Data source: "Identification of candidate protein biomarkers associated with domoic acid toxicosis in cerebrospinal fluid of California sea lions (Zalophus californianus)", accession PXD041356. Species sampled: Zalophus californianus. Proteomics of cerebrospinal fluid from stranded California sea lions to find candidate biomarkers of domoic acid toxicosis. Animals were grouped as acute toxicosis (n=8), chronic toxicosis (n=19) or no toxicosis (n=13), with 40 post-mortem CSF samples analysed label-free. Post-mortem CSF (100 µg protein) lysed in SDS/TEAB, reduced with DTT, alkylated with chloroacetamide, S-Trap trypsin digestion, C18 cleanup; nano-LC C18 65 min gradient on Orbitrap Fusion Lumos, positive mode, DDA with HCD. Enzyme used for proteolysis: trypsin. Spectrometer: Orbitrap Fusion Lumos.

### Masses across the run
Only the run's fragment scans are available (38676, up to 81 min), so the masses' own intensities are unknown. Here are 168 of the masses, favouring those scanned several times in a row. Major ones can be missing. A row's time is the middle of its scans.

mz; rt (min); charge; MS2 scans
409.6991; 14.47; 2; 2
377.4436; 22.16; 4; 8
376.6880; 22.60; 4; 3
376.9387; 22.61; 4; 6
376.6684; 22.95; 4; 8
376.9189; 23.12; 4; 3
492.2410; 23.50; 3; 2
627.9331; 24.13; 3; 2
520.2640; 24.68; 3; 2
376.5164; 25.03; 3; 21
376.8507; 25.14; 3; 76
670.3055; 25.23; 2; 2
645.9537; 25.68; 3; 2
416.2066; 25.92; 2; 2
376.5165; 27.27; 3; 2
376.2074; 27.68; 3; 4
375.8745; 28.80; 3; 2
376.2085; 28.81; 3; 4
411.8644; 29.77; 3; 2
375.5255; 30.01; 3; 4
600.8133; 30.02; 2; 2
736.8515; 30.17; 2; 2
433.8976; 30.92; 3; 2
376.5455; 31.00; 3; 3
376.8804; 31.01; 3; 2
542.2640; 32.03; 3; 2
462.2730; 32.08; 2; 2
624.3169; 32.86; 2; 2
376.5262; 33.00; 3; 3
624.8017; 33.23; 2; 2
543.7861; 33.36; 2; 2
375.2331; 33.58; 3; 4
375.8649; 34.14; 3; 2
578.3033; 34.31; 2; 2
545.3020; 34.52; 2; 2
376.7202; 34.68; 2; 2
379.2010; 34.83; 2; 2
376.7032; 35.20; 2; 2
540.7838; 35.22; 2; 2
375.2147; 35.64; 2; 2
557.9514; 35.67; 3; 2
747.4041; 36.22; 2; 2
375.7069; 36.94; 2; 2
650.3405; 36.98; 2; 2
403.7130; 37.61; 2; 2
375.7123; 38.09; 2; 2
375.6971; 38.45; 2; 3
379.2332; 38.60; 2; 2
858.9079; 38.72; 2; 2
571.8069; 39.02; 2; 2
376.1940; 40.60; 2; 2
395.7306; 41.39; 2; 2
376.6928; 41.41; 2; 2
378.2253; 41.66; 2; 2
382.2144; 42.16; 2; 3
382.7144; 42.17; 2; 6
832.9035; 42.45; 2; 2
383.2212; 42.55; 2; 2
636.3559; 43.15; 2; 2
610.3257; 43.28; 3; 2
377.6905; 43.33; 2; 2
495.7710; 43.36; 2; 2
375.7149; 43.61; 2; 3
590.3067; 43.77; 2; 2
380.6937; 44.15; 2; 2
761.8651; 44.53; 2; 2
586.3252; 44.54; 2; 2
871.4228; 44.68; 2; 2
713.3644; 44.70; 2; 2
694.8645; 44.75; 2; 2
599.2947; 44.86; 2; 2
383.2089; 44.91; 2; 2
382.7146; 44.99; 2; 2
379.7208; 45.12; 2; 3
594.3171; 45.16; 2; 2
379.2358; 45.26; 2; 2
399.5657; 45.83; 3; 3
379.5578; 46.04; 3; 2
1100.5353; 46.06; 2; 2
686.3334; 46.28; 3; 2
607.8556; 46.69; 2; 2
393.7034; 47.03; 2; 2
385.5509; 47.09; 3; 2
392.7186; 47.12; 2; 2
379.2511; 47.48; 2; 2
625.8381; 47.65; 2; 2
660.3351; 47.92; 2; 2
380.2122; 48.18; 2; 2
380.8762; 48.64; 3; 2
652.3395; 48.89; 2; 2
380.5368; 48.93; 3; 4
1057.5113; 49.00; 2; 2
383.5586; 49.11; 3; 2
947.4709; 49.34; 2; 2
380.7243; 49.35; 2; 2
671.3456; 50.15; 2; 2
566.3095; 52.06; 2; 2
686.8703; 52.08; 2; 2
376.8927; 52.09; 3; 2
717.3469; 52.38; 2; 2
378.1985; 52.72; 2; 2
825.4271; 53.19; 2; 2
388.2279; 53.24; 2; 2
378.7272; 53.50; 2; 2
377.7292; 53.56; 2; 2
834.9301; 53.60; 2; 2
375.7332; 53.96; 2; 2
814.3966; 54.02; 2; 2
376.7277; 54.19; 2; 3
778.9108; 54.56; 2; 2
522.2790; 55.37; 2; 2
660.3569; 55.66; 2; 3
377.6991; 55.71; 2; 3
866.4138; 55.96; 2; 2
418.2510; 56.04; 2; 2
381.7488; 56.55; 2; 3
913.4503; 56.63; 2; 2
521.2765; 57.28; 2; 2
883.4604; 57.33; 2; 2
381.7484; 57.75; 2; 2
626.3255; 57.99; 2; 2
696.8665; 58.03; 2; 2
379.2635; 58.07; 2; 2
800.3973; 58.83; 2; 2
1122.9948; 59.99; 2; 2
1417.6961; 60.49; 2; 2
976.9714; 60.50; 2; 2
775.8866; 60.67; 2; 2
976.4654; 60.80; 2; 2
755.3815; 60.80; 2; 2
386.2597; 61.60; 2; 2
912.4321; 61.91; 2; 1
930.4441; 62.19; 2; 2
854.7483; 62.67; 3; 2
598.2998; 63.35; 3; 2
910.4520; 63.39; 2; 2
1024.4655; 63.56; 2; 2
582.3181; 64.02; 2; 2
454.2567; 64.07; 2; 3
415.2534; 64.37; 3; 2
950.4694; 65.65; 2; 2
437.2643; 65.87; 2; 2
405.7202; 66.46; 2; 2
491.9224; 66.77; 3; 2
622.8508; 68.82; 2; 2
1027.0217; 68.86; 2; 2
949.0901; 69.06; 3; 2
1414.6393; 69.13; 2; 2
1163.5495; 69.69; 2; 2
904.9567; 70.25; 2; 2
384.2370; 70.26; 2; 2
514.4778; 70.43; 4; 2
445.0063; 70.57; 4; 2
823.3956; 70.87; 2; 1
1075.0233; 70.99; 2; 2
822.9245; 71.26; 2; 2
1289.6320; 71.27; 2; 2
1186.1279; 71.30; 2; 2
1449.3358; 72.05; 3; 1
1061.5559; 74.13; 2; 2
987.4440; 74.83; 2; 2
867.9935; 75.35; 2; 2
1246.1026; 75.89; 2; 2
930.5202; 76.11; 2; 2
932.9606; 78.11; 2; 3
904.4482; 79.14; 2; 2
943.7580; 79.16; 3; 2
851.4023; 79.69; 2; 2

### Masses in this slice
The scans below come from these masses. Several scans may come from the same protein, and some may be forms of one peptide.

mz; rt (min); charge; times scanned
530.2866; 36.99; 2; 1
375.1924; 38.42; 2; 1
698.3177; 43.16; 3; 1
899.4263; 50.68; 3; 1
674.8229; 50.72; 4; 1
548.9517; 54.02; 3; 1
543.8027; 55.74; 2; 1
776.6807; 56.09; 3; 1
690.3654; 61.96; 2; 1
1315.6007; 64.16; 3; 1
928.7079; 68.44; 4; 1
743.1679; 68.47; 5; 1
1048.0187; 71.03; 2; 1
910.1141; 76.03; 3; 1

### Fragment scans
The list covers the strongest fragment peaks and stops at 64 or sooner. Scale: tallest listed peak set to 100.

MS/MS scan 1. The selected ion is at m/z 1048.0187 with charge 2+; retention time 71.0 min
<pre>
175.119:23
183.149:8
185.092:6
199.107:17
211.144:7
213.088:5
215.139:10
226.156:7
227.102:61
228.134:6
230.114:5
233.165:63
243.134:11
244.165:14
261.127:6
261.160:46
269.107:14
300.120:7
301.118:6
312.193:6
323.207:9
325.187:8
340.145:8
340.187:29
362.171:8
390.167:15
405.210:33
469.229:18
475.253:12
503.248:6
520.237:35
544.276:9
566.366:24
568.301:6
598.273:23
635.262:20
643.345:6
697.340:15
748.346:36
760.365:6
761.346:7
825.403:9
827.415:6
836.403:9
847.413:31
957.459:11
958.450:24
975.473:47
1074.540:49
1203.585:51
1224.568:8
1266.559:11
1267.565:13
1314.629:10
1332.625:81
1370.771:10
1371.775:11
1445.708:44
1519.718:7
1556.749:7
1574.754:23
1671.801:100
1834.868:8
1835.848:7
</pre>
Assignments:
175.119,y1
199.107,int PE-CO
215.139,int EI-CO
227.102,int PE
228.134,int VQ
233.165,a2
243.134,int EI
261.160,b2
340.187,int PEI
390.167,int YPE
405.210,y3
469.229,int PEIE
503.248,int YPEI
520.237,y4
598.273,int PEIEE
635.262,y5
697.340,int PEIEEV
748.346,y6
836.403,y14++
847.413,y7
957.459,y8-H2O
958.450,y8-NH3
975.473,y8
1074.540,y9
1203.585,y10
1332.625,y11
1445.708,y12
1556.749,y13-H2O
1574.754,y13
1671.801,y14
1834.868,y15
Proposed sequence: IFYPEIEEVQVLDDTER
How sure: confident, 99%
From: Deoxyuridine 5'-triphosphate nucleotidohydrolase (DUT, A0A6J2B8C3)

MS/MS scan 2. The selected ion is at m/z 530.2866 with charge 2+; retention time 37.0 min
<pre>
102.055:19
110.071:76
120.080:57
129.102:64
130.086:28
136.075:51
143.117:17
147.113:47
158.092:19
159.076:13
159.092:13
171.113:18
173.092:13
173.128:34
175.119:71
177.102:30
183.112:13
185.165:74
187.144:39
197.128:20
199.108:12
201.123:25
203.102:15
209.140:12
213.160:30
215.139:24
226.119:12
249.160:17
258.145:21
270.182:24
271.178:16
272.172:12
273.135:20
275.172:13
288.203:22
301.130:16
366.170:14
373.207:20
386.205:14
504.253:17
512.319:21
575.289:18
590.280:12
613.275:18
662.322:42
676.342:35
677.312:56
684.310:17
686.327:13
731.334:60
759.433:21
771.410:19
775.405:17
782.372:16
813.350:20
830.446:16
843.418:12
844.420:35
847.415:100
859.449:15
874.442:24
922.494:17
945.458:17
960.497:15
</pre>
Assignments:
102.055,immonium E
129.102,y1-H2O
130.086,y1-NH3
147.113,y1
185.165,a2
213.160,b2
258.145,y2-NH3
270.182,b3
275.172,y2
386.205,y3-H2O
590.280,y5
677.312,y6
847.415,y8
960.497,y9
Proposed sequence: VLGISADEQK
How sure: probable, 90%
From: Unconventional myosin-XVIIIa (MYO18A, A0A6J2FKS6)

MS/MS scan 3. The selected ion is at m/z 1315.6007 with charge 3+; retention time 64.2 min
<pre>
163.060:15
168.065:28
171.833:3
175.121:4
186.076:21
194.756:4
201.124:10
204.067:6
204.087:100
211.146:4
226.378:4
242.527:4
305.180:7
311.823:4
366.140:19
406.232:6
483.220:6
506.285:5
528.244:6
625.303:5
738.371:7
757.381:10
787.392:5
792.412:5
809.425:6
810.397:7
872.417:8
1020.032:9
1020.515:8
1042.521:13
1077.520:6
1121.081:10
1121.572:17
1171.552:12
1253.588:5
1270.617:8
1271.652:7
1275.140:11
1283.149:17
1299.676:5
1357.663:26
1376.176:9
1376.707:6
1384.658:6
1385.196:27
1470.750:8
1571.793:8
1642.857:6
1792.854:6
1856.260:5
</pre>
Assignments:
168.065,oxonium HexNAc-2H2O
186.076,oxonium HexNAc-H2O
201.124,a2
204.087,oxonium HexNAc
211.146,int PI
305.180,y3
366.140,oxonium HexHexNAc
406.232,y4
528.244,b5
625.303,b6
738.371,b7
757.381,y7
809.425,b8
872.417,y8
1042.521,y10
1077.520,b11-H2O
1171.552,y11
1253.588,y12-NH3
1270.617,y12
1283.149,Y0++
1357.663,y13
1376.707,b14-H2O
1384.658,Y1++
1470.750,y14
1571.793,y15
1642.857,y16
Proposed sequence: DLQGNPIANATISVEGIDHDVTSAK, glycosylated (about 1379 Da of glycan, composition uncertain), taking the precursor as the M+1 isotope peak
How sure: probable, 90%
From: Carboxypeptidase E (CPE, A0A6J2DH57)

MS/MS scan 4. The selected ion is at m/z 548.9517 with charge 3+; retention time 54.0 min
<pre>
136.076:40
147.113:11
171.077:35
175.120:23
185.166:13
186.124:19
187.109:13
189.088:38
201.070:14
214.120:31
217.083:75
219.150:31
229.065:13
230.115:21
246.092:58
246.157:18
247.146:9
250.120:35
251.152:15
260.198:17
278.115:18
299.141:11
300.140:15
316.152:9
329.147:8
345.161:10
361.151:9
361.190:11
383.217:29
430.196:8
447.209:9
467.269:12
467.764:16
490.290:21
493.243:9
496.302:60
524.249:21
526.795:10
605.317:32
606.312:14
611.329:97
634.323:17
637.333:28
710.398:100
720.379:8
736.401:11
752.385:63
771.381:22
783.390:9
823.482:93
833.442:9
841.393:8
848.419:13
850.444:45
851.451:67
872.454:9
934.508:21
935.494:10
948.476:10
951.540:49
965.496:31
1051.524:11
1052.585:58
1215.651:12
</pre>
Assignments:
136.076,immonium Y
175.120,y1
186.124,int VN-CO
189.088,a2
214.120,int VN
217.083,b2
230.115,int TQ
246.157,y2
250.120,int NY-CO
251.152,int LH
278.115,int NY
316.152,b3
329.147,int DVN
383.217,y3
430.196,b4
467.269,y8-H2O++
467.764,y8-NH3++
496.302,y4
526.795,y9++
611.329,y5
710.398,y6
823.482,y7
934.508,y8-NH3
951.540,y8
1052.585,y9
1215.651,y10
Proposed sequence: TDVNYTQLVDLHAR
How sure: confident, 99%
From: Glutathione peroxidase (GPX4, A0A6J2C7D4)
Another precursor seems to contribute: MNVFDTELK/2 at m/z 548.77, with y1 147.113, b2 246.092, y2 260.198, b3 345.161, y4 490.290, y5 605.317, y6 752.385, y7 851.451, y8 965.496

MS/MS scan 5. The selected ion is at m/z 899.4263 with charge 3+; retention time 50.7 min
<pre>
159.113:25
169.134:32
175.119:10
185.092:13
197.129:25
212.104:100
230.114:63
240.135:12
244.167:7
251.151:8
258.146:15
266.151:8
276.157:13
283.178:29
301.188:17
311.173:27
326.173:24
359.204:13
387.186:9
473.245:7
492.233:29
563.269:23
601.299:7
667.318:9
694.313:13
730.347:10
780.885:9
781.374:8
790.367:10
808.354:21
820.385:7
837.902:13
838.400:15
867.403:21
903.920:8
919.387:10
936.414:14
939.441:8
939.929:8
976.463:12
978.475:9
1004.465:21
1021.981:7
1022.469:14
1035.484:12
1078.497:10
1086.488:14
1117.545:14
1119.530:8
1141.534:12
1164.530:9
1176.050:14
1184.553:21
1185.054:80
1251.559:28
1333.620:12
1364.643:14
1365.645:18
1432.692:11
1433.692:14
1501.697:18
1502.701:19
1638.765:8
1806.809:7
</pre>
Assignments:
169.134,int VP-CO
197.129,int VP
212.104,b3-H2O
230.114,b3
251.151,int HL
258.146,y2-H2O
276.157,y2
311.173,b4-H2O
326.173,int PVE
387.186,y3-H2O
473.245,int PVEF
492.233,y4
563.269,y5
601.299,int PVEFQ
694.313,y6
730.347,int PVEFQE
808.354,y7
919.387,y8-NH3
936.414,y8
939.929,y16-NH3++
1021.981,y17++
1035.484,y9
1086.488,y18++
1164.530,y10
1176.050,y20-NH3++
1184.553,y20++
1251.559,y11
1364.643,y12
1365.645,y12 isotope
1501.697,y13
1502.701,y13 isotope
1638.765,y14
Proposed sequence: AASVPVEFQEHHLSEVQNMASEEK
How sure: confident, 99%
From: Isocitrate dehydrogenase [NAD] subunit, mitochondrial (IDH3B, A0A6J2FBF9)

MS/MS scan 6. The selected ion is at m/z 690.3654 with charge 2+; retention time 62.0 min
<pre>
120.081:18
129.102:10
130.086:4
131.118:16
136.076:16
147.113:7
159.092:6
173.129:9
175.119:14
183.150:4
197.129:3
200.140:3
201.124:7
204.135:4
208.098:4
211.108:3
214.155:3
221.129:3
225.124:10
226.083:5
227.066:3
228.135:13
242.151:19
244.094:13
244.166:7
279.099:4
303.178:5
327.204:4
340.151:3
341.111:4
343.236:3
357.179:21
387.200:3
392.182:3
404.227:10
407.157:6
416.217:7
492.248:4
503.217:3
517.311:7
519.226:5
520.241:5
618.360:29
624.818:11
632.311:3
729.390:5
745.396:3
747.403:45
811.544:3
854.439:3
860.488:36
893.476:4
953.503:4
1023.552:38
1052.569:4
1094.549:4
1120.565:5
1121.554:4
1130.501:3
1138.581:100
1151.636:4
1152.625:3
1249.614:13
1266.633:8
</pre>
Assignments:
136.076,immonium Y
175.119,y1
214.155,a2
225.124,b2-NH3
242.151,b2
244.094,int QD
279.099,int DY
303.178,y3
340.151,b3-NH3
357.179,b3
387.200,y4-NH3
392.182,int DYL
404.227,y4
407.157,int QDY
492.248,a4
503.217,b4-NH3
517.311,y5
520.241,b4
618.360,y6
624.818,y11-H2O++
729.390,y7-H2O
747.403,y7
860.488,y8
1023.552,y9
1120.565,y10-H2O
1121.554,y10-NH3
1138.581,y10
1249.614,y11-NH3
1266.633,y11
Proposed sequence: IQDYLETLTGAR
How sure: confident, 99%
From: Glutaredoxin-1 (GLRX, A0A6J2E3K2)

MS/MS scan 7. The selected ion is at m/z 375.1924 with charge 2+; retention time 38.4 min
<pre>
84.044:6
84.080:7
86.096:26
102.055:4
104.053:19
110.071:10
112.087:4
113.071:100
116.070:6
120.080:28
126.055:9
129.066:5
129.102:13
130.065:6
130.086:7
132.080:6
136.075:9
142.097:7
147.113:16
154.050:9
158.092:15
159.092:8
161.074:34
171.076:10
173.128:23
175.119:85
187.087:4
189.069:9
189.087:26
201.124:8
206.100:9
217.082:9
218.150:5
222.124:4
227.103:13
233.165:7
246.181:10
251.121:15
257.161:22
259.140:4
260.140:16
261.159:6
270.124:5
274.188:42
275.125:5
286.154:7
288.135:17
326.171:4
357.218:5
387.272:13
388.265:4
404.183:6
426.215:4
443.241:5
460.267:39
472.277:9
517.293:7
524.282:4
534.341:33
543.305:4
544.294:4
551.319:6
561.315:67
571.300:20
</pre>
Assignments: no ion series assigned
Proposed sequence: none found

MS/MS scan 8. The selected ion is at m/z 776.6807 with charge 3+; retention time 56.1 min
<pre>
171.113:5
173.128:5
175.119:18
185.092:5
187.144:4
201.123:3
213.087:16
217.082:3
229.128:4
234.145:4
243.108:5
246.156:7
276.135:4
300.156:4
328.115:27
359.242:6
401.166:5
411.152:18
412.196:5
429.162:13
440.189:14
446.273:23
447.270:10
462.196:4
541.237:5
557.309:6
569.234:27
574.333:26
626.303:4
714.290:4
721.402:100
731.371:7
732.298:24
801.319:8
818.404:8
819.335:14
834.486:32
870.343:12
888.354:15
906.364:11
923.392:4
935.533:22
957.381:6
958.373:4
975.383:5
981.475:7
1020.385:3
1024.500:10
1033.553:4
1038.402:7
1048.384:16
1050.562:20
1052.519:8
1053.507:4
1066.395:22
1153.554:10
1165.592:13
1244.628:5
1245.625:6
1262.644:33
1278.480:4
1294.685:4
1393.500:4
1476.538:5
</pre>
Assignments:
173.128,int SL-CO
175.119,y1
185.092,int PD-CO
201.123,int SL
213.087,int PD
217.082,int DT
229.128,y2-NH3
246.156,y2
276.135,int FQ
328.115,int PDD
359.242,y3
401.166,b8-H2O++
412.196,a5
429.162,int PDDT
440.189,b5
446.273,y4
541.237,a6
557.309,y5-NH3
569.234,b6
574.333,y5
714.290,b7-H2O
721.402,y6
732.298,b7
801.319,b8-H2O
819.335,b8
834.486,y7
888.354,b9-H2O
906.364,b9
935.533,y8
1038.402,a10
1048.384,b10-H2O
1050.562,y9
1066.395,b10
1165.592,y10
1244.628,y11-H2O
1245.625,y11-NH3
1262.644,y11
1278.480,b12
1393.500,b13
1476.538,b14-H2O
Proposed sequence: SGSAHEYSSC(+57.02)PDDTIFQSLAR
How sure: confident, 99%
From: Carboxypeptidase E (CPE, A0A6J2DH57)
Another precursor seems to contribute: GLEVTAYSPLGSSDR/2 at m/z 776.39, with b2 171.113, b3 300.156, y7 731.371, y8 818.404, y11 1153.554

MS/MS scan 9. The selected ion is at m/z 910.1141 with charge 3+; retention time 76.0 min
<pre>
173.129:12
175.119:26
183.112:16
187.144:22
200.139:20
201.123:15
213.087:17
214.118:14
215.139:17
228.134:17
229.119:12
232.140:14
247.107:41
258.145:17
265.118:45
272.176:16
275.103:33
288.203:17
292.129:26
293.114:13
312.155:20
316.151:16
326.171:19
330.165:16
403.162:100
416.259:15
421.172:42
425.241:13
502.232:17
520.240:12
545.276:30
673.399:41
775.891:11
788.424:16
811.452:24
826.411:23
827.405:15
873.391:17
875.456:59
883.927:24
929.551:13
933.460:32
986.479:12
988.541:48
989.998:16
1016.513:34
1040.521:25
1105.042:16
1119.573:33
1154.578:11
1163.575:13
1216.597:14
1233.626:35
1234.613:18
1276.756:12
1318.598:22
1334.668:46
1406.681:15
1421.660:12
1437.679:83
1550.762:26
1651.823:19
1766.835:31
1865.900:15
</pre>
Assignments:
173.129,int LS-CO
175.119,y1
183.112,int LS-H2O
187.144,int TI-CO
200.139,int QV-CO
201.123,int LS
215.139,int TI
228.134,int QV
229.119,int VE
258.145,int KE
265.118,a2
275.103,b2-H2O
288.203,y2
292.129,int YQ
293.114,b2
312.155,int VET-H2O
316.151,int VDT
330.165,int VET
403.162,b3-H2O
416.259,y3
421.172,b3
502.232,b4-H2O
520.240,b4
673.399,y5
775.891,y13++
788.424,y6
826.411,y14++
875.456,y7
883.927,y15++
933.460,y16++
988.541,y8
989.998,y17++
1040.521,y18++
1105.042,y19++
1119.573,y9
1154.578,y20++
1216.597,y10-NH3
1233.626,y10
1334.668,y11
1437.679,y12
1550.762,y13
1651.823,y14
1766.835,y15
1865.900,y16
Proposed sequence: EYQVETIVDTLCTNMLSDKEQLR
How sure: confident, 99%
From: Cullin-associated NEDD8-dissociated protein 1 isoform X1 (CAND1, A0A6J2CVS6)

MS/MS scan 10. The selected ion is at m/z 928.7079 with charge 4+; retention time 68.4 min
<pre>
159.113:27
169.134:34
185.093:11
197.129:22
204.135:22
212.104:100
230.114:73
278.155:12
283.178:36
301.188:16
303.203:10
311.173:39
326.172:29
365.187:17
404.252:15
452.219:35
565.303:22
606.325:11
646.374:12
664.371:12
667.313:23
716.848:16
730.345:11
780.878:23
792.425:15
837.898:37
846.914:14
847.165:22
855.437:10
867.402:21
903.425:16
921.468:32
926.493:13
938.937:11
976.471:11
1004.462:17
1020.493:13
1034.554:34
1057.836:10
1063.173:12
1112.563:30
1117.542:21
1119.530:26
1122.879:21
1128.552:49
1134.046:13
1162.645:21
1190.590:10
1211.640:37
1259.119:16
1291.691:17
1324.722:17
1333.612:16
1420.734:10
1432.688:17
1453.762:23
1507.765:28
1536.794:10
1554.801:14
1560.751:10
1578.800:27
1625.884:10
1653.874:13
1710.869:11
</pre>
Relative to scan 5, this peptide measures about 1015.55 Da heavier. Shared peaks include scan 5's b3. Moved by the same mass: scan 5's y2 to 1291.691 (y11 here), y4 to 1507.765 (y13 here), y5 to 1578.800 (y14 here).
Assignments:
169.134,int VP-CO
197.129,int VP
212.104,b3-H2O
230.114,b3
278.155,y2
311.173,b4-H2O
326.172,int PVE
365.187,y3
452.219,y4
565.303,y5
664.371,y6
730.345,int PVEFQE
792.425,y7
846.914,y15-NH3++
855.437,y15++
903.425,y16-H2O++
921.468,y8
976.471,y17++
1034.554,y9
1063.173,y27+++
1128.552,y29+++
1134.046,y20++
1162.645,y10
1190.590,y21++
1259.119,y22++
1291.691,y11
1420.734,y12
1507.765,y13
1578.800,y14
Proposed sequence: AASVPVEFQEHHLSEVQNMASEEKLEQVLSSMK
How sure: confident, 99%
From: Isocitrate dehydrogenase [NAD] subunit, mitochondrial (IDH3B, A0A6J2FBF9)

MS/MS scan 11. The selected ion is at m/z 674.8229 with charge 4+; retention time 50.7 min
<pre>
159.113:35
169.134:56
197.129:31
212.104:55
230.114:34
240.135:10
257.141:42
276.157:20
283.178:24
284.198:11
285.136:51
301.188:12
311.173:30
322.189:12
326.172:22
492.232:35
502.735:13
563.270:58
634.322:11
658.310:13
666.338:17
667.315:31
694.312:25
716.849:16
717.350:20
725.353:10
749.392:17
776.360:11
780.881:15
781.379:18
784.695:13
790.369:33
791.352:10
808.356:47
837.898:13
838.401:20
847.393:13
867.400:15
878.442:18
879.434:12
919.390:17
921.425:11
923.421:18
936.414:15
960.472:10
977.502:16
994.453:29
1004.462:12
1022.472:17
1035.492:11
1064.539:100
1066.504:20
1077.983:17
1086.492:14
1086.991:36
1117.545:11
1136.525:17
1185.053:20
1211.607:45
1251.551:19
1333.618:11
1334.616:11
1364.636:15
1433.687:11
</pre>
Same neutral mass as scan 5, in a different charge state and at about the same time. Recurring here: scan 5's y5, y6, y7, y8, y9, y11, y12 and y18++.
Assignments:
212.104,b3-H2O
230.114,b3
276.157,y2
311.173,b4-H2O
326.172,int PVE
492.232,y4
563.270,y5
658.310,b12-NH3++
694.312,y6
808.356,y7
919.390,y8-NH3
936.414,y8
1035.492,y9
1077.983,y18-NH3++
1086.492,y18++
1086.991,y18++ isotope
1251.551,y11
1364.636,y12
Proposed sequence: AASVPVEFQEHHLSEVQNMASEEK
How sure: probable, 90%
From: Isocitrate dehydrogenase [NAD] subunit, mitochondrial (IDH3B, A0A6J2FBF9)

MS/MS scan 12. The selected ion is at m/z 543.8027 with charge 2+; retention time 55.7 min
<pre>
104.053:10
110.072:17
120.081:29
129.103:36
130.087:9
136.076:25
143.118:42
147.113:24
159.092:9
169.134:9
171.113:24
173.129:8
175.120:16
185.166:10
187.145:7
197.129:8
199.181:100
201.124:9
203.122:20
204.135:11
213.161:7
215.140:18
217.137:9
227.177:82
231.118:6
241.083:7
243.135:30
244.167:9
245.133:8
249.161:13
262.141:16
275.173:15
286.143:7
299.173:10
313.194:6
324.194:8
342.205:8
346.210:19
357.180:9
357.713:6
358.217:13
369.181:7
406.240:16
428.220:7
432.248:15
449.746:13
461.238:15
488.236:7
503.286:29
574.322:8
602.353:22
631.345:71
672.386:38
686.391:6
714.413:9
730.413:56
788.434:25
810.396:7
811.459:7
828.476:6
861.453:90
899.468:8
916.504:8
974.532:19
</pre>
Assignments:
175.120,y1
215.140,a2
243.135,b2
357.180,b3
503.286,y4
631.345,y5
730.413,y6
Proposed sequence: EINVQKEAR
How sure: probable, 95%
From: DBF4-type zinc finger-containing protein 2 (ZDBF2, A0A6J2CNL8)

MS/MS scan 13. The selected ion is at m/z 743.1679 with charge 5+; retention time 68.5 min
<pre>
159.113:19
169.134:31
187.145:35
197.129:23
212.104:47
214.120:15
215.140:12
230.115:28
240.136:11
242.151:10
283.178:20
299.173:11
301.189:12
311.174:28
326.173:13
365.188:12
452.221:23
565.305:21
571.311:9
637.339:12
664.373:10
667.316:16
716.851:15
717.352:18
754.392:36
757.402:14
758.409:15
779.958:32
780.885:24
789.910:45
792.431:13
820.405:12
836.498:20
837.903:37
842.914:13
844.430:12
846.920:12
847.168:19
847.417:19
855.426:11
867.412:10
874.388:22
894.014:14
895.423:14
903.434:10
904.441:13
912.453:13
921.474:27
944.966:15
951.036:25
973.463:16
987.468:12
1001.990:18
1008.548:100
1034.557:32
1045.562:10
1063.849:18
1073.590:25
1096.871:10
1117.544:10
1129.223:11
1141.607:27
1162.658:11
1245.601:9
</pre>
The same neutral mass as scan 10, in a different charge state and at about the same time. Recurring here: scan 10's y4, y5, y6, y7, y8, y9, y10 and y15++.
Assignments:
212.104,b3-H2O
230.115,b3
311.174,b4-H2O
326.173,int PVE
365.188,y3
452.221,y4
565.305,y5
664.373,y6
754.392,y13++
789.910,y14++
792.431,y7
846.920,y15-NH3++
847.417,y15-NH3++ isotope
855.426,y15++
904.441,y8-NH3
912.453,y16++
921.474,y8
944.966,b17++
1001.990,b18++
1034.557,y9
1162.658,y10
Proposed sequence: AASVPVEFQEHHLSEVQNMASEEKLEQVLSSMK
How sure: probable, 90%
From: Isocitrate dehydrogenase [NAD] subunit, mitochondrial (IDH3B, A0A6J2FBF9)

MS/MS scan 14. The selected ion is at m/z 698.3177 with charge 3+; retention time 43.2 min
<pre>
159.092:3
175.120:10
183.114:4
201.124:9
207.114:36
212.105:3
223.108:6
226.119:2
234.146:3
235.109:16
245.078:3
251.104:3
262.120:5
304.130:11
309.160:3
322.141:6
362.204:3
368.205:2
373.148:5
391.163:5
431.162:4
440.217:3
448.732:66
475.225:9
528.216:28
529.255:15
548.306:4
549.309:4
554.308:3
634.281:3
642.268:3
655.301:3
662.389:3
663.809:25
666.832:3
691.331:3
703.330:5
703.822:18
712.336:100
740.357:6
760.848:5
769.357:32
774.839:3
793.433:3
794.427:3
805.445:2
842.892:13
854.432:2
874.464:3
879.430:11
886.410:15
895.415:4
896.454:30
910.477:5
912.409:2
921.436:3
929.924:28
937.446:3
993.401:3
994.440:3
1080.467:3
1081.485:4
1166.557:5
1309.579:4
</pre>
Assignments:
175.120,y1
207.114,a2
212.105,int NP
223.108,int YS-CO
235.109,b2
251.104,int YS
262.120,int FN
304.130,b3-H2O
309.160,int NPP
322.141,b3
368.205,int PNR
391.163,b4-H2O
431.162,int PMSD
440.217,y7-NH3++
448.732,y7++
528.216,int PPMSD
529.255,y4
655.301,y11-NH3++
663.809,y11++
703.330,y12-H2O++
703.822,y12-NH3++
712.336,y12++
760.848,y13-NH3++
769.357,y13++
842.892,y14++
879.430,y7-NH3
886.410,y15++
896.454,y7
929.924,y16++
1081.485,y9-NH3
1309.579,y11-NH3
Proposed sequence: AYSSFNPPMSDPNRPPC(+57.02)R
How sure: confident, 99%
From: Carboxypeptidase E (CPE, A0A6J2DH57)

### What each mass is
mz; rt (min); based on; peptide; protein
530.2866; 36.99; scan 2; VLGISADEQK; MYO18A
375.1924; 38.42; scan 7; not assigned; -
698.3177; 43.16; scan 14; AYSSFNPPMSDPNRPPC(+57.02)R; CPE
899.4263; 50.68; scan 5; AASVPVEFQEHHLSEVQNMASEEK; IDH3B
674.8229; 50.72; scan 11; AASVPVEFQEHHLSEVQNMASEEK; IDH3B
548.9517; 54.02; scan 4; TDVNYTQLVDLHAR; GPX4
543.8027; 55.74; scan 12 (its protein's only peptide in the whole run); EINVQKEAR; ZDBF2 (rests on one peptide)
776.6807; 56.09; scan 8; SGSAHEYSSC(+57.02)PDDTIFQSLAR; CPE
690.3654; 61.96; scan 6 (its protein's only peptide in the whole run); IQDYLETLTGAR; GLRX (rests on one peptide)
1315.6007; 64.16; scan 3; DLQGNPIANATISVEGIDHDVTSAK with an N-glycan of about 1379 Da, composition not settled, taking the precursor as the M+1 isotope peak; CPE
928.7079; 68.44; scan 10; AASVPVEFQEHHLSEVQNMASEEKLEQVLSSMK; IDH3B
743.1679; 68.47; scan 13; AASVPVEFQEHHLSEVQNMASEEKLEQVLSSMK; IDH3B
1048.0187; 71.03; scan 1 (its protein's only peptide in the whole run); IFYPEIEEVQVLDDTER; DUT (rests on one peptide)
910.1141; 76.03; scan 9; EYQVETIVDTLCTNMLSDKEQLR; CAND1

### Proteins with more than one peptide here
- Scans 3, 8 and 14: 3 peptides of Carboxypeptidase E (CPE, A0A6J2DH57). These scans cover residues 263-301 and 382-406 of its 476 residues.
- Scans 5, 10, 11 and 13: 2 peptides of Isocitrate dehydrogenase [NAD] subunit, mitochondrial (IDH3B, A0A6J2FBF9). These scans cover residues 73-105 of its 385 residues.